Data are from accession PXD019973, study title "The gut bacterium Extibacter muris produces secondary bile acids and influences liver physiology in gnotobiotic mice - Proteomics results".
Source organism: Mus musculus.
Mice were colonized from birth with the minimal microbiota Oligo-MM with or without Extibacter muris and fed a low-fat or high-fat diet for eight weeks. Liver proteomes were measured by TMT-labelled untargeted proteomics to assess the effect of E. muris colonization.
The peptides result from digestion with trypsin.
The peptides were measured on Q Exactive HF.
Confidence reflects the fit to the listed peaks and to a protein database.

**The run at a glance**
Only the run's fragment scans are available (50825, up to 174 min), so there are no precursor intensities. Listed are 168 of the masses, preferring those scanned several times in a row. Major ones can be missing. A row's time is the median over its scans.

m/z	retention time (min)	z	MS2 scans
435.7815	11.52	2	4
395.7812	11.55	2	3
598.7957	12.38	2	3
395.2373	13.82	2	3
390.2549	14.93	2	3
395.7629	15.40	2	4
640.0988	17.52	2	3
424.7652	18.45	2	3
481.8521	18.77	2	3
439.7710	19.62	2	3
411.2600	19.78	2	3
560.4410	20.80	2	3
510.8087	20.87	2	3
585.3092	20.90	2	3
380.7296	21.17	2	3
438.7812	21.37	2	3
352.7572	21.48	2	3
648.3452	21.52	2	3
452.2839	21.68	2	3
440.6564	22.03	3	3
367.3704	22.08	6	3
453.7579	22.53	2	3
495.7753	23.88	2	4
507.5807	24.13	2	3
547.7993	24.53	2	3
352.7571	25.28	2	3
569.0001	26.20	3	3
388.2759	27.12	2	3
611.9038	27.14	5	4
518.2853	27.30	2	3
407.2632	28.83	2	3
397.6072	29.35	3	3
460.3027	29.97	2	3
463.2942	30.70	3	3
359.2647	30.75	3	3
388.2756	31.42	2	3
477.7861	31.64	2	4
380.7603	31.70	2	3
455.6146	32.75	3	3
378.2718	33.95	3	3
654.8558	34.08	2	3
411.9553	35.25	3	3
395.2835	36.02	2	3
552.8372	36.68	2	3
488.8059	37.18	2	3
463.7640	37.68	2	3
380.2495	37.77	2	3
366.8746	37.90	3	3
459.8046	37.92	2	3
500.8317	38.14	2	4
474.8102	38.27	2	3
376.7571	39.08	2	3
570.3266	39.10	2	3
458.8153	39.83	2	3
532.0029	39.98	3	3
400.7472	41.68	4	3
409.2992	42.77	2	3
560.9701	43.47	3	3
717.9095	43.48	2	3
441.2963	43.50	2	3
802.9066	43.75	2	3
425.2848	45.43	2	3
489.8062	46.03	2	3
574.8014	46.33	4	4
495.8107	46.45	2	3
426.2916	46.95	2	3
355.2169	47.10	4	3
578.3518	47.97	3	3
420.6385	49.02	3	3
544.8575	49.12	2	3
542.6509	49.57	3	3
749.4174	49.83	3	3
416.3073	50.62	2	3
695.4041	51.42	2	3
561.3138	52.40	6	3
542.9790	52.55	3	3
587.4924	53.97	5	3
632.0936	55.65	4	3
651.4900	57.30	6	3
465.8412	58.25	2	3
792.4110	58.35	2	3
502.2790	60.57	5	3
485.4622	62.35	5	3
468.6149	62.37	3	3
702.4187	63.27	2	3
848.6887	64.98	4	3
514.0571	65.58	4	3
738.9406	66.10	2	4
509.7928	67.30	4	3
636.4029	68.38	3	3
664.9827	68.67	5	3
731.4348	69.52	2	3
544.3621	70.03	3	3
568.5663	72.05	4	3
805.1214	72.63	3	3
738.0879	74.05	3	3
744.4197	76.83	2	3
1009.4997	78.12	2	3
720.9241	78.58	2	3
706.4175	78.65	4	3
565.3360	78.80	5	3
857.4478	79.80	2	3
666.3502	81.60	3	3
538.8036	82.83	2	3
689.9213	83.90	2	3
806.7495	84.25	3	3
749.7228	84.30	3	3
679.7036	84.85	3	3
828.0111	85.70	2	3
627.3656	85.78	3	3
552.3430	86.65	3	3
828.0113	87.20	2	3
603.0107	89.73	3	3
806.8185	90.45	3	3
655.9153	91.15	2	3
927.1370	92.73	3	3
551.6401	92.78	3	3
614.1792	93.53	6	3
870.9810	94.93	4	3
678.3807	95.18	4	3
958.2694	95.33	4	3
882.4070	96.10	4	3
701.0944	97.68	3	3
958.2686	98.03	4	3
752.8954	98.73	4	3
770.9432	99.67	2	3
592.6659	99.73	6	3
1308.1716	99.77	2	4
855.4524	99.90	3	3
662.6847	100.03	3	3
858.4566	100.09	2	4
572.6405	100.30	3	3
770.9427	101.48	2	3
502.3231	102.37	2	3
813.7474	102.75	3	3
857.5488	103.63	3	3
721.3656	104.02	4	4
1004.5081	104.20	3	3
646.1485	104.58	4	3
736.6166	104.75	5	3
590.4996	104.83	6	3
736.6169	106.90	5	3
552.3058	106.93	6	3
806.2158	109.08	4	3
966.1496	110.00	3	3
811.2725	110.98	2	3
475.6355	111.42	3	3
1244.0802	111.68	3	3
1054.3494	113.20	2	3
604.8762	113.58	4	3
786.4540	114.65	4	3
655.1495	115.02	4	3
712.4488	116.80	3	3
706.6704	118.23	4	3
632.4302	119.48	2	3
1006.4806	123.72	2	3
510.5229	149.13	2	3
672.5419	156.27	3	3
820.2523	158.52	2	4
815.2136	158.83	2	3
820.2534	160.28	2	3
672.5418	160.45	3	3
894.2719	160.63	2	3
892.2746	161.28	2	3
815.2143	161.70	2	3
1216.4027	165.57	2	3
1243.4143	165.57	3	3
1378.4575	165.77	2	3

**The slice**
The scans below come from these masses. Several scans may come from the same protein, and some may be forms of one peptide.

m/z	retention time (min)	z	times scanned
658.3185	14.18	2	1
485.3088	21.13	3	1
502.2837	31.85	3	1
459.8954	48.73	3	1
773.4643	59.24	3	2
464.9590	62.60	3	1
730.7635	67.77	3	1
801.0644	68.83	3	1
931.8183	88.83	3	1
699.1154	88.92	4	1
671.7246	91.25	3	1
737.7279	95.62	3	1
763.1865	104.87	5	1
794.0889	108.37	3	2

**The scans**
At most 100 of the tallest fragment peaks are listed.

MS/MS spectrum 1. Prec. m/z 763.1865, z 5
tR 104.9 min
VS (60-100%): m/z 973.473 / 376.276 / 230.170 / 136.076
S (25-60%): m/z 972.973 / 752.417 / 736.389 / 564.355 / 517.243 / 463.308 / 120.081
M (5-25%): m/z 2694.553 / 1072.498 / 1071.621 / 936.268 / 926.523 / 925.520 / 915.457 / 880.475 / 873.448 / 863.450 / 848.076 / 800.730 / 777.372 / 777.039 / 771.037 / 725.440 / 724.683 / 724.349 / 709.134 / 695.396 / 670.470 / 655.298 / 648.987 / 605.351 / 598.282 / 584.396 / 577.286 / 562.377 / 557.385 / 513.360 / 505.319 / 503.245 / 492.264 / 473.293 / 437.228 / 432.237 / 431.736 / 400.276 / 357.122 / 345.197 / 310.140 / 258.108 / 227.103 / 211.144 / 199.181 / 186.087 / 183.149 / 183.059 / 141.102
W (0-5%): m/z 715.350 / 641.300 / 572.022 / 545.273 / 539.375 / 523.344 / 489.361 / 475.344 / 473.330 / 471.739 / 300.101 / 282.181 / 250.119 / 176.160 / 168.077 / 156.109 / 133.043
Matched peaks: 376.276 = y1 | 463.308 = y2 | 564.355 = y3 | 695.396 = y4 | 752.417 = y5 | 880.475 = y6 | 345.197 = b1 | 492.264 = b2 | 605.351 = b3 | 736.389 = b4 | 873.448 = b5 | 437.228 = b5++ | 517.243 = b6++ | 655.298 = b8++ | 915.457 = b10++ | 972.973 = b11++ | 648.987 = b11+++ | 724.349 = b13+++ | 777.039 = b15+++ | 863.450 = y6-NH3 | 431.736 = y6-H2O++ | 186.087 = int. QG | 227.103 = int. PE | 473.293 = int. K[+229.1629]D | 120.081 = imm. F | 133.043 = imm. C(cam) | 136.076 = imm. Y | 230.170 = whole tag | 432.237 = y6-H2O++ 13C | 777.372 = b15+++ 13C | 973.473 = b11++ 13C
Peptide candidates:
1. [+229.1629]-DFIMHC[+57.0215]FEYK[+229.1629]DPETGVN[+0.9840]YLIQGMTSK[+229.1629], probability 60%
2. [+229.1629]-DFIMHC[+57.0215]FEYK[+229.1629]DPETGVNYLIQGMTSK[+229.1629] as its M+1 isotope, probability 30%

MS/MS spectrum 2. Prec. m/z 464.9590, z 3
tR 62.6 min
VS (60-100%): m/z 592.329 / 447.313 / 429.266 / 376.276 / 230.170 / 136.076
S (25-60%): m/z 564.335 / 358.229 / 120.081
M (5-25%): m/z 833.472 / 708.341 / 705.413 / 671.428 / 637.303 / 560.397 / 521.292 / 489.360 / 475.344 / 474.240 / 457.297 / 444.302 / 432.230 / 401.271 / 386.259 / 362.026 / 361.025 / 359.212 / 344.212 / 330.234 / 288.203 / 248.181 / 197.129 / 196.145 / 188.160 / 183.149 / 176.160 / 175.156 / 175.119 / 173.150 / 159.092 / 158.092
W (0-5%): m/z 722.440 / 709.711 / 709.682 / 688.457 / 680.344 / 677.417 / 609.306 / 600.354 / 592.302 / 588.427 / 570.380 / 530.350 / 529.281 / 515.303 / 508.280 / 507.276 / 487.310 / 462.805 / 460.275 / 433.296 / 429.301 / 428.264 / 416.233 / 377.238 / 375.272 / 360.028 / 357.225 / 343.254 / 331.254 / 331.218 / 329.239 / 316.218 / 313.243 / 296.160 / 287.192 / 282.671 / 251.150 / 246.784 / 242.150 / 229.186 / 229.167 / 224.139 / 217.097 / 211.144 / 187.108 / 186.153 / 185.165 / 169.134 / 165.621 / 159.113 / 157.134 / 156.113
Matched peaks: 376.276 = y1 | 447.313 = y2 | 560.397 = y3 | 688.457 = y4 | 401.271 = y5++ | 358.229 = b1 | 429.266 = b2 | 592.329 = b3 | 705.413 = b4 | 833.472 = b5 | 429.301 = y2-H2O | 671.428 = y4-NH3 | 330.234 = a1 | 564.335 = a3 | 677.417 = a4 | 242.150 = int. IQ | 136.076 = imm. Y | 230.170 = whole tag
Peptide candidates:
1. [+229.1629]-QAYIQLAK[+229.1629], probability 99%

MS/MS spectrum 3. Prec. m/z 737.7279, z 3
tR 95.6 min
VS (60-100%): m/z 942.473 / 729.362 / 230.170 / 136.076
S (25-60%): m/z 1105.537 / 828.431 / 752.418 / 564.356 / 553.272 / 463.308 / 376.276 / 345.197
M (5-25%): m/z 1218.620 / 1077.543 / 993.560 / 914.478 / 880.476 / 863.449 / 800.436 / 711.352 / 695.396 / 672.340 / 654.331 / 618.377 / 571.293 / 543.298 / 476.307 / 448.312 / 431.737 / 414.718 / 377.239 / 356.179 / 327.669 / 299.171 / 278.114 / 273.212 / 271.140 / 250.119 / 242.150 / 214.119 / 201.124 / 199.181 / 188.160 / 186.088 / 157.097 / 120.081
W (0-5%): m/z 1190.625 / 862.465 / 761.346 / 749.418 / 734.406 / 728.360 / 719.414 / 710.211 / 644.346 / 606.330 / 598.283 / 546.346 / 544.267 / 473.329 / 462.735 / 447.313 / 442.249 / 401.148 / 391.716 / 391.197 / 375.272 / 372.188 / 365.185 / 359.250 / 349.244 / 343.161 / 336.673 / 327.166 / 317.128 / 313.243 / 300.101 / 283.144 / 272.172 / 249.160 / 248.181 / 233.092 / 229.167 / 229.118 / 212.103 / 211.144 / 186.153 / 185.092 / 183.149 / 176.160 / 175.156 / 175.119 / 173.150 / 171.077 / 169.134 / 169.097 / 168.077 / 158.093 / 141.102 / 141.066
Matched peaks: 376.276 = y1 | 463.308 = y2 | 564.356 = y3 | 695.396 = y4 | 752.418 = y5 | 880.476 = y6 | 993.560 = y7 | 345.197 = b1 | 442.249 = b2 | 571.293 = b3 | 672.340 = b4 | 729.362 = b5 | 828.431 = b6 | 942.473 = b7 | 1105.537 = b8 | 1218.620 = b9 | 359.250 = y1-NH3 | 546.346 = y3-H2O | 734.406 = y5-H2O | 862.465 = y6-H2O | 863.449 = y6-NH3 | 431.737 = y6-H2O++ | 654.331 = b4-H2O | 711.352 = b5-H2O | 543.298 = a3 | 644.346 = a4 | 800.436 = a6 | 914.478 = a7 | 1077.543 = a8 | 1190.625 = a9 | 157.097 = int. GV | 158.093 = int. QG-CO | 186.088 = int. QG | 214.119 = int. VN | 242.150 = int. IQ | 250.119 = int. NY-CO | 271.140 = int. GVN | 278.114 = int. NY | 299.171 = int. IQG | 317.128 = int. QGM | 372.188 = int. TGVN | 391.197 = int. NYL | 598.283 = int. PETGVN | 136.076 = imm. Y | 230.170 = whole tag
Peptide candidates:
1. [+229.1629]-DPETGVNYLIQGMTSK[+229.1629], probability 99%

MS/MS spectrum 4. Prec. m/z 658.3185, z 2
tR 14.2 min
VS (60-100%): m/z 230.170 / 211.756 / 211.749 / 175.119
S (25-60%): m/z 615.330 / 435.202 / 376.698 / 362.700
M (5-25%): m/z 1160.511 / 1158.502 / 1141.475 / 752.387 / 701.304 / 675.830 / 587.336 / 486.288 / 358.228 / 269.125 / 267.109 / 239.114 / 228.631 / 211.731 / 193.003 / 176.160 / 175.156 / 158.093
Matched peaks: 175.119 = y1 | 435.202 = y3 | 701.304 = y5 | 358.228 = b1 | 486.288 = b2 | 615.330 = b3 | 752.387 = b4 | 376.698 = b4++ | 158.093 = y1-NH3 | 587.336 = a3 | 230.170 = whole tag
Peptide candidates:
1. [+229.1629]-QQEHEMER, probability 99%

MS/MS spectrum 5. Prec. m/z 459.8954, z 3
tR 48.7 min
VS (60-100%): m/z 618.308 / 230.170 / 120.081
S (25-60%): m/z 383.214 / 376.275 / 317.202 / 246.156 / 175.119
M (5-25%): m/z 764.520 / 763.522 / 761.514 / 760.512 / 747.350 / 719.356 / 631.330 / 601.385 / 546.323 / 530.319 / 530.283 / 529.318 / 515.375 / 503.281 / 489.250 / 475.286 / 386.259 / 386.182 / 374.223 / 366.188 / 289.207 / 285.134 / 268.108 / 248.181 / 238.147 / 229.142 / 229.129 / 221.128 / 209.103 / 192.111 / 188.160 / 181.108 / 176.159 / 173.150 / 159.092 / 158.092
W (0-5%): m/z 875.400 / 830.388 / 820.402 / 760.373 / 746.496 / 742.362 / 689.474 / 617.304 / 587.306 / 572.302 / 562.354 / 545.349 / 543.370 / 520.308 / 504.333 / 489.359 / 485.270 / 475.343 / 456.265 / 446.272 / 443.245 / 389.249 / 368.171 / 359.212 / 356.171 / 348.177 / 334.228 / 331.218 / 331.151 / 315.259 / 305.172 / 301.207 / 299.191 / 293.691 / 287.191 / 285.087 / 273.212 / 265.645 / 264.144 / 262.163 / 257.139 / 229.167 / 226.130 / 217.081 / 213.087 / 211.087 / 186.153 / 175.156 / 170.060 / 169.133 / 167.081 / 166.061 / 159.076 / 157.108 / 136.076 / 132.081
Matched peaks: 175.119 = y1 | 246.156 = y2 | 383.214 = y3 | 192.111 = y3++ | 530.283 = y4 | 265.645 = y4++ | 631.330 = y5 | 760.373 = y6 | 875.400 = y7 | 317.202 = b1 | 503.281 = b2 | 618.308 = b3 | 747.350 = b4 | 157.108 = y1-H2O | 158.092 = y1-NH3 | 229.129 = y2-NH3 | 366.188 = y3-NH3 | 742.362 = y6-H2O | 485.270 = b2-H2O | 830.388 = b5-H2O | 289.207 = a1 | 475.286 = a2 | 719.356 = a4 | 181.108 = int. HA-CO | 209.103 = int. HA | 257.139 = int. FH-CO | 285.134 = int. FH | 356.171 = int. FHA | 368.171 = int. TFH-H2O | 386.182 = int. TFH | 120.081 = imm. F | 159.092 = imm. W | 230.170 = whole tag
Peptide candidates:
1. [+229.1629]-SWN[+0.9840]ETFHAR, probability 99%

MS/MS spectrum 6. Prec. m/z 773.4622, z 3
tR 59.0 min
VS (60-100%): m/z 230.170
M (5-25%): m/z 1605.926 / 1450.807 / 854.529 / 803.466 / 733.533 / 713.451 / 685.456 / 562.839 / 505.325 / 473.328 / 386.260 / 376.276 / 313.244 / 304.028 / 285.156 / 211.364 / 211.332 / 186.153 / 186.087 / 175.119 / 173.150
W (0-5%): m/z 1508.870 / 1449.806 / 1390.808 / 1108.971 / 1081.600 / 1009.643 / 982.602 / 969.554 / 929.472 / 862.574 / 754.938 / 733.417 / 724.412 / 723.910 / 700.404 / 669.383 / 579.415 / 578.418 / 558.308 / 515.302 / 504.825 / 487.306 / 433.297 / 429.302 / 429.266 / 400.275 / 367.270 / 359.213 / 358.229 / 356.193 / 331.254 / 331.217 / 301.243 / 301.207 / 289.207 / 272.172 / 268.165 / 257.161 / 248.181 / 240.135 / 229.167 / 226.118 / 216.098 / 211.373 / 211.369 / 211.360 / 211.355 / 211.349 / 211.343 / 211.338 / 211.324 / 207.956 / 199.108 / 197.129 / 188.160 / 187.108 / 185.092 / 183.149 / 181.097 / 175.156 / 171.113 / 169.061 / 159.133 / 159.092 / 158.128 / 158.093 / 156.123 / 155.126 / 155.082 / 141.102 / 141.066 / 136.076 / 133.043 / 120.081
Matched peaks: 376.276 = y1 | 733.533 = y2 | 367.270 = y2++ | 862.574 = y3 | 1009.643 = y4 | 505.325 = y4++ | 562.839 = y5++ | 1508.870 = y9 | 754.938 = y9++ | 1605.926 = y10 | 803.466 = y10++ | 186.087 = b2 | 285.156 = b3 | 356.193 = b4 | 713.451 = b5 | 169.061 = b2-NH3 | 158.093 = a2 | 257.161 = a3 | 685.456 = a5 | 268.165 = int. PGL | 120.081 = imm. F | 230.170 = whole tag
Peptide candidates:
1. ANVAK[+229.1629]PGLVDDFEK[+229.1629]K[+229.1629], probability 99%

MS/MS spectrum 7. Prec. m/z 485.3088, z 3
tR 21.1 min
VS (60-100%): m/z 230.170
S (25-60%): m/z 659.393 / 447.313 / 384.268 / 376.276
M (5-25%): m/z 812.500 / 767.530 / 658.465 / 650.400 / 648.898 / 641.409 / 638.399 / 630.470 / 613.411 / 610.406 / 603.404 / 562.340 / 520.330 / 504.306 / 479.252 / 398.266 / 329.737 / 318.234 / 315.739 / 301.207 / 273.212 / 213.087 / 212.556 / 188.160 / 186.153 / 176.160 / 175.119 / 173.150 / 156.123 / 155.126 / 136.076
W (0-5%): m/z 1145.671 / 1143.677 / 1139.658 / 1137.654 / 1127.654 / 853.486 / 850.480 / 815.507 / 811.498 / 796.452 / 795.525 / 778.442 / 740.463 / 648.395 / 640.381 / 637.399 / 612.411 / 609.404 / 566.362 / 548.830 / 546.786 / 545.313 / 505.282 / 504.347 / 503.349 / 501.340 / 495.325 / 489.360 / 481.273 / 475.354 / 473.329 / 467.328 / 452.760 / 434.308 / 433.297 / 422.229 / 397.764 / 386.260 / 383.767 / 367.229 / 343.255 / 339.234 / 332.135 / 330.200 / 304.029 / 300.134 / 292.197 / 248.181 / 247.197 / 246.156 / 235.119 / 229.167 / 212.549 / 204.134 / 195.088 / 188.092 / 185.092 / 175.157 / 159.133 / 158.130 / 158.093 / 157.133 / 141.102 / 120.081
Matched peaks: 376.276 = y1 | 447.313 = y2 | 562.340 = y3 | 659.393 = y4 | 330.200 = y4++ | 796.452 = y5 | 301.207 = b1 | 658.465 = b2 | 329.737 = b2++ | 795.525 = b3 | 398.266 = b3++ | 504.306 = b5++ | 545.313 = y3-NH3 | 778.442 = y5-H2O | 273.212 = a1 | 630.470 = a2 | 767.530 = a3 | 230.170 = whole tag
Peptide candidates:
1. [+229.1629]-AK[+229.1629]HPDAK[+229.1629], probability 99%

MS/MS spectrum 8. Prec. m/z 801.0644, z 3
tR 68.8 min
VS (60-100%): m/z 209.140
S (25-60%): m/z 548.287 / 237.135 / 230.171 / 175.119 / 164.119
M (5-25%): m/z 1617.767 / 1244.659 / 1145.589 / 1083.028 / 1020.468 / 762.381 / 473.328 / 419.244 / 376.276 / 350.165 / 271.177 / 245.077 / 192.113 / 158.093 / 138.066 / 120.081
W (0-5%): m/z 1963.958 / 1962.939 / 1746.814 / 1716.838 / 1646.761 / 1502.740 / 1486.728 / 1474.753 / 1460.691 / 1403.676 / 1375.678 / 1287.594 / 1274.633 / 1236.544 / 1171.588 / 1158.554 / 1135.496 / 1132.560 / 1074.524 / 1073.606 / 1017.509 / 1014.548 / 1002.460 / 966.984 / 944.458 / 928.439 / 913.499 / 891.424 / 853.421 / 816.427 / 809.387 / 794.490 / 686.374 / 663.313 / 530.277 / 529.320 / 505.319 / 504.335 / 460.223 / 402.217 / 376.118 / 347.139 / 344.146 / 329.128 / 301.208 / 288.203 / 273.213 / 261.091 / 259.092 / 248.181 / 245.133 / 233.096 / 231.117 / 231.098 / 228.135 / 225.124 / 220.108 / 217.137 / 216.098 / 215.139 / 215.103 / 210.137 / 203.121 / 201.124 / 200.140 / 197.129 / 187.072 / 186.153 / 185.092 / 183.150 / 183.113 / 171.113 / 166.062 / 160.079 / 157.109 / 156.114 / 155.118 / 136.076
Matched peaks: -
Peptide candidates: unknown

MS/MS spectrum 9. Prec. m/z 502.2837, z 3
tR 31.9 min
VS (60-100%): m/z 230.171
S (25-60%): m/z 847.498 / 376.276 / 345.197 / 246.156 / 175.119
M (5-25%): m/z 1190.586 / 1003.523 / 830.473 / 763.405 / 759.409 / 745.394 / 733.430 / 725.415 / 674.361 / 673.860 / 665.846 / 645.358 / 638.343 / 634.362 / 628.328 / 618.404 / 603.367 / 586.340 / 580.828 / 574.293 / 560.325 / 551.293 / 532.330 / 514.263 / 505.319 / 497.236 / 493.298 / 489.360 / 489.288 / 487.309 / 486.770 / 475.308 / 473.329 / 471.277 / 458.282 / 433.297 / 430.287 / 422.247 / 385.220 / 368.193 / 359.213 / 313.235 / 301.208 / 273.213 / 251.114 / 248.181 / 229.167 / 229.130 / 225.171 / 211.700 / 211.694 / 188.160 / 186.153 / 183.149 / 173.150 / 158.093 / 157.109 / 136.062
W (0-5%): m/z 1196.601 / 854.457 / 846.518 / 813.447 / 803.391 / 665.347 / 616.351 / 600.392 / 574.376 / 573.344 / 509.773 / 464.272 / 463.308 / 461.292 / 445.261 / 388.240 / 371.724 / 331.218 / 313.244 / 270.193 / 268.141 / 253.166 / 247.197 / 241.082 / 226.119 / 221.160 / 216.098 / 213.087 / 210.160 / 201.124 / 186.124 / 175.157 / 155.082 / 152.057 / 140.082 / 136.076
Matched peaks: 376.276 = y1 | 505.319 = y2 | 253.166 = y2++ | 634.362 = y3 | 763.405 = y4 | 580.828 = y7++ | 345.197 = b1 | 458.282 = b2 | 586.340 = b3 | 371.724 = b4++ | 487.309 = y2-H2O | 616.351 = y3-H2O | 745.394 = y4-H2O | 725.415 = b4-NH3 | 854.457 = b5-NH3 | 430.287 = a2 | 230.171 = whole tag
Peptide candidates:
1. [+229.1629]-DIQREEEK[+229.1629], probability 99%

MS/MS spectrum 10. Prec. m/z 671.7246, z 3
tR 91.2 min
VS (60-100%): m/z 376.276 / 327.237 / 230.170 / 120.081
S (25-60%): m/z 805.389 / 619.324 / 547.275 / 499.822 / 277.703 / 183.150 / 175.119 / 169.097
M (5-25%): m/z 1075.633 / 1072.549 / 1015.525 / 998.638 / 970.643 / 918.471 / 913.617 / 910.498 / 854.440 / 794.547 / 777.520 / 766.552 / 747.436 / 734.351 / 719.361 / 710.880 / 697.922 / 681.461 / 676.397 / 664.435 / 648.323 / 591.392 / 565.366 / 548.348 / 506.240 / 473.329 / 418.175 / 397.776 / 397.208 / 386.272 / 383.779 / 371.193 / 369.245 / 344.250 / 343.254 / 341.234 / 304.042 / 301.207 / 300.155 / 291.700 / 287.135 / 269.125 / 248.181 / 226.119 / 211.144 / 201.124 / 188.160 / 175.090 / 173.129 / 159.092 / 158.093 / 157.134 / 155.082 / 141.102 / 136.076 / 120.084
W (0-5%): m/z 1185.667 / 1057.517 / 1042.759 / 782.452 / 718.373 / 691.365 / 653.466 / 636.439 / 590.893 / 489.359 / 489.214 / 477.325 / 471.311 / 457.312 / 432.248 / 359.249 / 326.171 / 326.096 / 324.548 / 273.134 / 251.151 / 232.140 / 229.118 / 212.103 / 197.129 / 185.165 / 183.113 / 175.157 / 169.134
Matched peaks: 175.119 = y1 | 506.240 = y4 | 619.324 = y5 | 734.351 = y6 | 805.389 = y7 | 918.471 = y8 | 1015.525 = y9 | 1072.549 = y10 | 386.272 = b1 | 291.700 = b3++ | 681.461 = b4 | 341.234 = b4++ | 794.547 = b5 | 397.776 = b5++ | 471.311 = b6++ | 998.638 = b7 | 499.822 = b7++ | 548.348 = b8++ | 697.922 = b11++ | 158.093 = y1-NH3 | 287.135 = y2-NH3 | 418.175 = y3-NH3 | 489.214 = y4-NH3 | 565.366 = b3-NH3 | 664.435 = b4-NH3 | 777.520 = b5-NH3 | 653.466 = a4 | 766.552 = a5 | 970.643 = a7 | 300.155 = int. IAD | 371.193 = int. ADIA | 397.208 = int. PIAD | 120.081 = imm. F | 230.170 = whole tag
Peptide candidates:
1. [+229.1629]-RPVVLFGPIADIAMER, probability 99%

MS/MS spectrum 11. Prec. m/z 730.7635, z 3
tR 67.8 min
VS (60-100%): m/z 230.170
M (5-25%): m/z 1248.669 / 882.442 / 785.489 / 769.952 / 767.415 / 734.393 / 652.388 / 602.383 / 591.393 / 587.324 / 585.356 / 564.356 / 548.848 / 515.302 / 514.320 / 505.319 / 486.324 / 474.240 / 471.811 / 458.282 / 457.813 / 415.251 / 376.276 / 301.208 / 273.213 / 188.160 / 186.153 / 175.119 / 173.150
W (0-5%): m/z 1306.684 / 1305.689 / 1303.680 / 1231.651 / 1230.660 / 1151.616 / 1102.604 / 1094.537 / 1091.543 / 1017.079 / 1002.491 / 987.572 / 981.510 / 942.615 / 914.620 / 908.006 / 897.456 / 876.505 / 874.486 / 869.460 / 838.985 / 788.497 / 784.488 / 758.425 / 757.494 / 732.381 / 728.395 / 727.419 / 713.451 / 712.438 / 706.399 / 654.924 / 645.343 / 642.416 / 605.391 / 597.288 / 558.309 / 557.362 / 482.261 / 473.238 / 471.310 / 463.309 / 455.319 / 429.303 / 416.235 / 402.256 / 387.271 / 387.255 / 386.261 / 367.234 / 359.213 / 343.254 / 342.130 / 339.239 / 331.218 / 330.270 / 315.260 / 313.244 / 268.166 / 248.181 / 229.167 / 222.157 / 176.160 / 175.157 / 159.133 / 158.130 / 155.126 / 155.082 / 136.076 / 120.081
Matched peaks: 376.276 = y1 | 505.319 = y2 | 652.388 = y3 | 767.415 = y4 | 882.442 = y5 | 981.510 = y6 | 1151.616 = y8 | 1248.669 = y9 | 838.985 = y11++ | 301.208 = b1 | 415.251 = b2 | 514.320 = b3 | 585.356 = b4 | 942.615 = b5 | 471.811 = b5++ | 548.848 = b7++ | 605.391 = b8++ | 654.924 = b9++ | 712.438 = b10++ | 769.952 = b11++ | 908.006 = b13++ | 1230.660 = y9-H2O | 1231.651 = y9-NH3 | 273.213 = a1 | 387.255 = a2 | 486.324 = a3 | 557.362 = a4 | 914.620 = a5 | 268.166 = int. PGL | 367.234 = int. PGLV | 482.261 = int. PGLVD | 597.288 = int. PGLVDD | 642.416 = int. NVAK[+229.1629] | 120.081 = imm. F | 230.170 = whole tag
Peptide candidates:
1. [+229.1629]-ANVAK[+229.1629]PGLVDDFEK[+229.1629], probability 99%
Further peaks fit a co-eluting peptide: [+229.1629]-EDIFYTSK[+229.1629] (2+, m/z 730.91): 463.309 = y2 | 474.240 = b2 | 564.356 = y3 | 587.324 = b3 | 727.419 = y4 | 734.393 = b4 | 874.486 = y5 | 897.456 = b5 | 987.572 = y6 | 1102.604 = y7

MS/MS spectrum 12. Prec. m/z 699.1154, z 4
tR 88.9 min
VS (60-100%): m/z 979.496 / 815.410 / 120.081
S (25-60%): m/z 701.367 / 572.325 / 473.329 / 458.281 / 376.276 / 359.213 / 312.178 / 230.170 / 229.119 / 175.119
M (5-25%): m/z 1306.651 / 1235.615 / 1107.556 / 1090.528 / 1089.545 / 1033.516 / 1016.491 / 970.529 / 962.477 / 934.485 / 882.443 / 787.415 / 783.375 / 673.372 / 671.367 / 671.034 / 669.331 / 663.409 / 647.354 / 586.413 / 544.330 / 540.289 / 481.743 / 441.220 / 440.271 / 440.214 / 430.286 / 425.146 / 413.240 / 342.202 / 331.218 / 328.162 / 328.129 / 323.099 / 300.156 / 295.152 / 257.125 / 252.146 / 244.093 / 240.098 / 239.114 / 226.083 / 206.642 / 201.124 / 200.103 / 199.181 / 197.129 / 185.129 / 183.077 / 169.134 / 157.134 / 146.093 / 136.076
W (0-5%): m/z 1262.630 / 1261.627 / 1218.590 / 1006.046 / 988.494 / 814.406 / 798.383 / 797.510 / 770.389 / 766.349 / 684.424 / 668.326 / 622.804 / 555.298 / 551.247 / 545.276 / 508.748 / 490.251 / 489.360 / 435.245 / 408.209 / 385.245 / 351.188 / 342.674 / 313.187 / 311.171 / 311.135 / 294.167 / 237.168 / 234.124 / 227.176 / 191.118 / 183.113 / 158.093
Matched peaks: 175.119 = y1 | 312.178 = y2 | 441.220 = y3 | 540.289 = y4 | 669.331 = y5 | 783.375 = y6 | 882.443 = y7 | 979.496 = y8 | 490.251 = y8++ | 1107.556 = y9 | 1235.615 = y10 | 1306.651 = y11 | 359.213 = b1 | 458.281 = b2 | 572.325 = b3 | 701.367 = b4 | 815.410 = b5 | 962.477 = b6 | 1033.516 = b7 | 1261.627 = b9 | 158.093 = y1-NH3 | 294.167 = y2-H2O | 295.152 = y2-NH3 | 766.349 = y6-NH3 | 481.743 = y8-NH3++ | 1089.545 = y9-H2O | 1090.528 = y9-NH3 | 545.276 = y9-H2O++ | 1218.590 = y10-NH3 | 440.271 = b2-H2O | 555.298 = b3-NH3 | 798.383 = b5-NH3 | 1016.491 = b7-NH3 | 331.218 = a1 | 430.286 = a2 | 544.330 = a3 | 673.372 = a4 | 787.415 = a5 | 934.485 = a6 | 157.134 = int. AI-CO | 169.134 = int. PV-CO | 185.129 = int. AI | 197.129 = int. PV | 199.181 = int. LI-CO | 200.103 = int. AQ | 201.124 = int. ID-CO | 226.083 = int. NE-H2O | 227.176 = int. LI | 229.119 = int. ID | 244.093 = int. NE | 257.125 = int. QQ | 300.156 = int. AID | 311.171 = int. PVN | 313.187 = int. IAQ | 328.162 = int. AQQ | 342.202 = int. IDL | 413.240 = int. AIDL | 440.214 = int. PVNE | 668.326 = int. PVNEVE | 120.081 = imm. F | 230.170 = whole tag | 1262.630 = b9 13C
Peptide candidates:
1. [+229.1629]-EVNENFAIDLIAQQPVNEVEHR, probability 99%

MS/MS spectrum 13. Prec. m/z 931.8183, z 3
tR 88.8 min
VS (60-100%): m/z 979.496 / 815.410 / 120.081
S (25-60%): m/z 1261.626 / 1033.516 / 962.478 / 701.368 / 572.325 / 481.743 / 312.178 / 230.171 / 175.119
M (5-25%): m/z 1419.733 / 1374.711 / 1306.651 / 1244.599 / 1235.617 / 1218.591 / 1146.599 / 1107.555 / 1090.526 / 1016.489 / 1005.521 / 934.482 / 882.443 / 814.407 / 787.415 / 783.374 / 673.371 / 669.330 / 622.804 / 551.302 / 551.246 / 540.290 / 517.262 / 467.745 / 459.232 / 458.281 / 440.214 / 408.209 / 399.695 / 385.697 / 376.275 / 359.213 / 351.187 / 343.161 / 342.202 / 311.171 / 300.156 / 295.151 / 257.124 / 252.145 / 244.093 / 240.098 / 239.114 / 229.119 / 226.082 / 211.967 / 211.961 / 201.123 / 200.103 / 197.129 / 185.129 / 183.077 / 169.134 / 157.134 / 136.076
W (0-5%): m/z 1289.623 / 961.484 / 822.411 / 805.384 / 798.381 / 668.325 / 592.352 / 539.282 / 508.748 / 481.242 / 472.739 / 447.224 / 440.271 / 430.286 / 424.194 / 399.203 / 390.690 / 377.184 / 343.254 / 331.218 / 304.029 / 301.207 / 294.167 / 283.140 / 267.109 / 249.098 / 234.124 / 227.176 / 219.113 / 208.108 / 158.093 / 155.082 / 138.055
Same neutral mass as scan 12, at another charge and at about the same time. Shared peaks include scan 12's y4, y5, y6, y7, y8, y9, y10 and y11.
Matched peaks: 175.119 = y1 | 312.178 = y2 | 540.290 = y4 | 669.330 = y5 | 783.374 = y6 | 882.443 = y7 | 979.496 = y8 | 1107.555 = y9 | 1235.617 = y10 | 1306.651 = y11 | 1419.733 = y12 | 359.213 = b1 | 458.281 = b2 | 572.325 = b3 | 701.368 = b4 | 815.410 = b5 | 962.478 = b6 | 1033.516 = b7 | 1146.599 = b8 | 1261.626 = b9 | 1374.711 = b10 | 158.093 = y1-NH3 | 294.167 = y2-H2O | 295.151 = y2-NH3 | 424.194 = y3-NH3 | 961.484 = y8-H2O | 481.242 = y8-H2O++ | 481.743 = y8-NH3++ | 1090.526 = y9-NH3 | 1218.591 = y10-NH3 | 1289.623 = y11-NH3 | 440.271 = b2-H2O | 798.381 = b5-NH3 | 1016.489 = b7-NH3 | 1244.599 = b9-NH3 | 331.218 = a1 | 430.286 = a2 | 673.371 = a4 | 787.415 = a5 | 934.482 = a6 | 1005.521 = a7 | 157.134 = int. AI-CO | 169.134 = int. PV-CO | 185.129 = int. AI | 197.129 = int. PV | 200.103 = int. AQ | 201.123 = int. ID-CO | 219.113 = int. FA | 226.082 = int. NE-H2O | 227.176 = int. LI | 229.119 = int. ID | 239.114 = int. EH-CO | 244.093 = int. NE | 249.098 = int. EH-H2O | 257.124 = int. QQ | 267.109 = int. EH | 300.156 = int. AID | 311.171 = int. PVN | 342.202 = int. IDL | 343.161 = int. VNE | 440.214 = int. PVNE | 447.224 = int. FAID | 539.282 = int. PVNEV | 668.325 = int. PVNEVE | 120.081 = imm. F | 230.171 = whole tag
Peptide candidates:
1. [+229.1629]-EVNENFAIDLIAQQPVNEVEHR, probability 99%

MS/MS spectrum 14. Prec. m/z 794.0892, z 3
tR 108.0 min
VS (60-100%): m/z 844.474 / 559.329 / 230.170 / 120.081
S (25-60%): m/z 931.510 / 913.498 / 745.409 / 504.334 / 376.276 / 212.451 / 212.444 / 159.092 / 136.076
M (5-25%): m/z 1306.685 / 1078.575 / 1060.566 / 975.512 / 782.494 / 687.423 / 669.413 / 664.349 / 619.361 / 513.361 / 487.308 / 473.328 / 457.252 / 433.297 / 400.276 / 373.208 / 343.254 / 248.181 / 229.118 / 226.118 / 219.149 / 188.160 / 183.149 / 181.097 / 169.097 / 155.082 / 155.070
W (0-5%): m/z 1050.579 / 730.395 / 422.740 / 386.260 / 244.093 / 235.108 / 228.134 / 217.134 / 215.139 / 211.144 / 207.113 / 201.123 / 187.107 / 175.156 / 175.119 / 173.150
Matched peaks: 376.276 = y1 | 504.334 = y2 | 619.361 = y3 | 422.740 = y5++ | 975.512 = y6 | 559.329 = b3 | 745.409 = b4 | 844.474 = b5 | 931.510 = b6 | 1078.575 = b7 | 1306.685 = b9 | 487.308 = y2-NH3 | 730.395 = y4-NH3 | 913.498 = b6-H2O | 1060.566 = b7-H2O | 1050.579 = a7 | 169.097 = int. VS-H2O | 187.107 = int. VS | 201.123 = int. ID-CO | 207.113 = int. SF-CO | 226.118 = int. PQ | 229.118 = int. ID | 235.108 = int. SF | 244.093 = int. QN[+0.9840] | 120.081 = imm. F | 159.092 = imm. W | 230.170 = whole tag
Peptide candidates:
1. [+229.1629]-TIDWVSFVEVMPQN[+0.9840]QK[+229.1629], probability 99%

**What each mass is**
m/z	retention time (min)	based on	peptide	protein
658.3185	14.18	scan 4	[+229.1629]-QQEHEMER	Mrpl40
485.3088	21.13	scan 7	[+229.1629]-AK[+229.1629]HPDAK[+229.1629]	Tfam
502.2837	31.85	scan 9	[+229.1629]-DIQREEEK[+229.1629]	Chmp3
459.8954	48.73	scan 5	[+229.1629]-SWN[+0.9840]ETFHAR	Atp5pd
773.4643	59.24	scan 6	ANVAK[+229.1629]PGLVDDFEK[+229.1629]K[+229.1629]	Atp5pd
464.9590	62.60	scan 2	[+229.1629]-QAYIQLAK[+229.1629]	Tfam
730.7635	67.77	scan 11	[+229.1629]-ANVAK[+229.1629]PGLVDDFEK[+229.1629]	Atp5pd
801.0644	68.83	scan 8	no label	-
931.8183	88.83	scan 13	[+229.1629]-EVNENFAIDLIAQQPVNEVEHR	Ndufs6
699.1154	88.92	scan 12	[+229.1629]-EVNENFAIDLIAQQPVNEVEHR	Ndufs6
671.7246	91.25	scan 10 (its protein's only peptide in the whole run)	[+229.1629]-RPVVLFGPIADIAMER	Tjp2 (rests on one peptide)
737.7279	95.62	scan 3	[+229.1629]-DPETGVNYLIQGMTSK[+229.1629]	Nudt7
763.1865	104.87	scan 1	[+229.1629]-DFIMHC[+57.0215]FEYK[+229.1629]DPETGVN[+0.9840]YLIQGMTSK[+229.1629] (uncertain)	Nudt7
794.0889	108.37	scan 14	[+229.1629]-TIDWVSFVEVMPQN[+0.9840]QK[+229.1629]	Atp5pd

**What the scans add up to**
- Scans 1 and 3: 2 peptides of Peroxisomal coenzyme A diphosphatase NUDT7 (Nudt7, Q99P30). These scans cover residues 169-194 of its 236 residues.
- Scans 2 and 7: 2 peptides of Transcription factor A, mitochondrial (Tfam, P40630). These scans cover residues 69-75 and 197-204 of its 243 residues.
- Scans 5, 6, 11 and 14: 4 peptides of ATP synthase peripheral stalk subunit d, mitochondrial (Atp5pd, Q9DCX2). These scans cover residues 10-25, 33-41 and 59-73 of its 161 residues.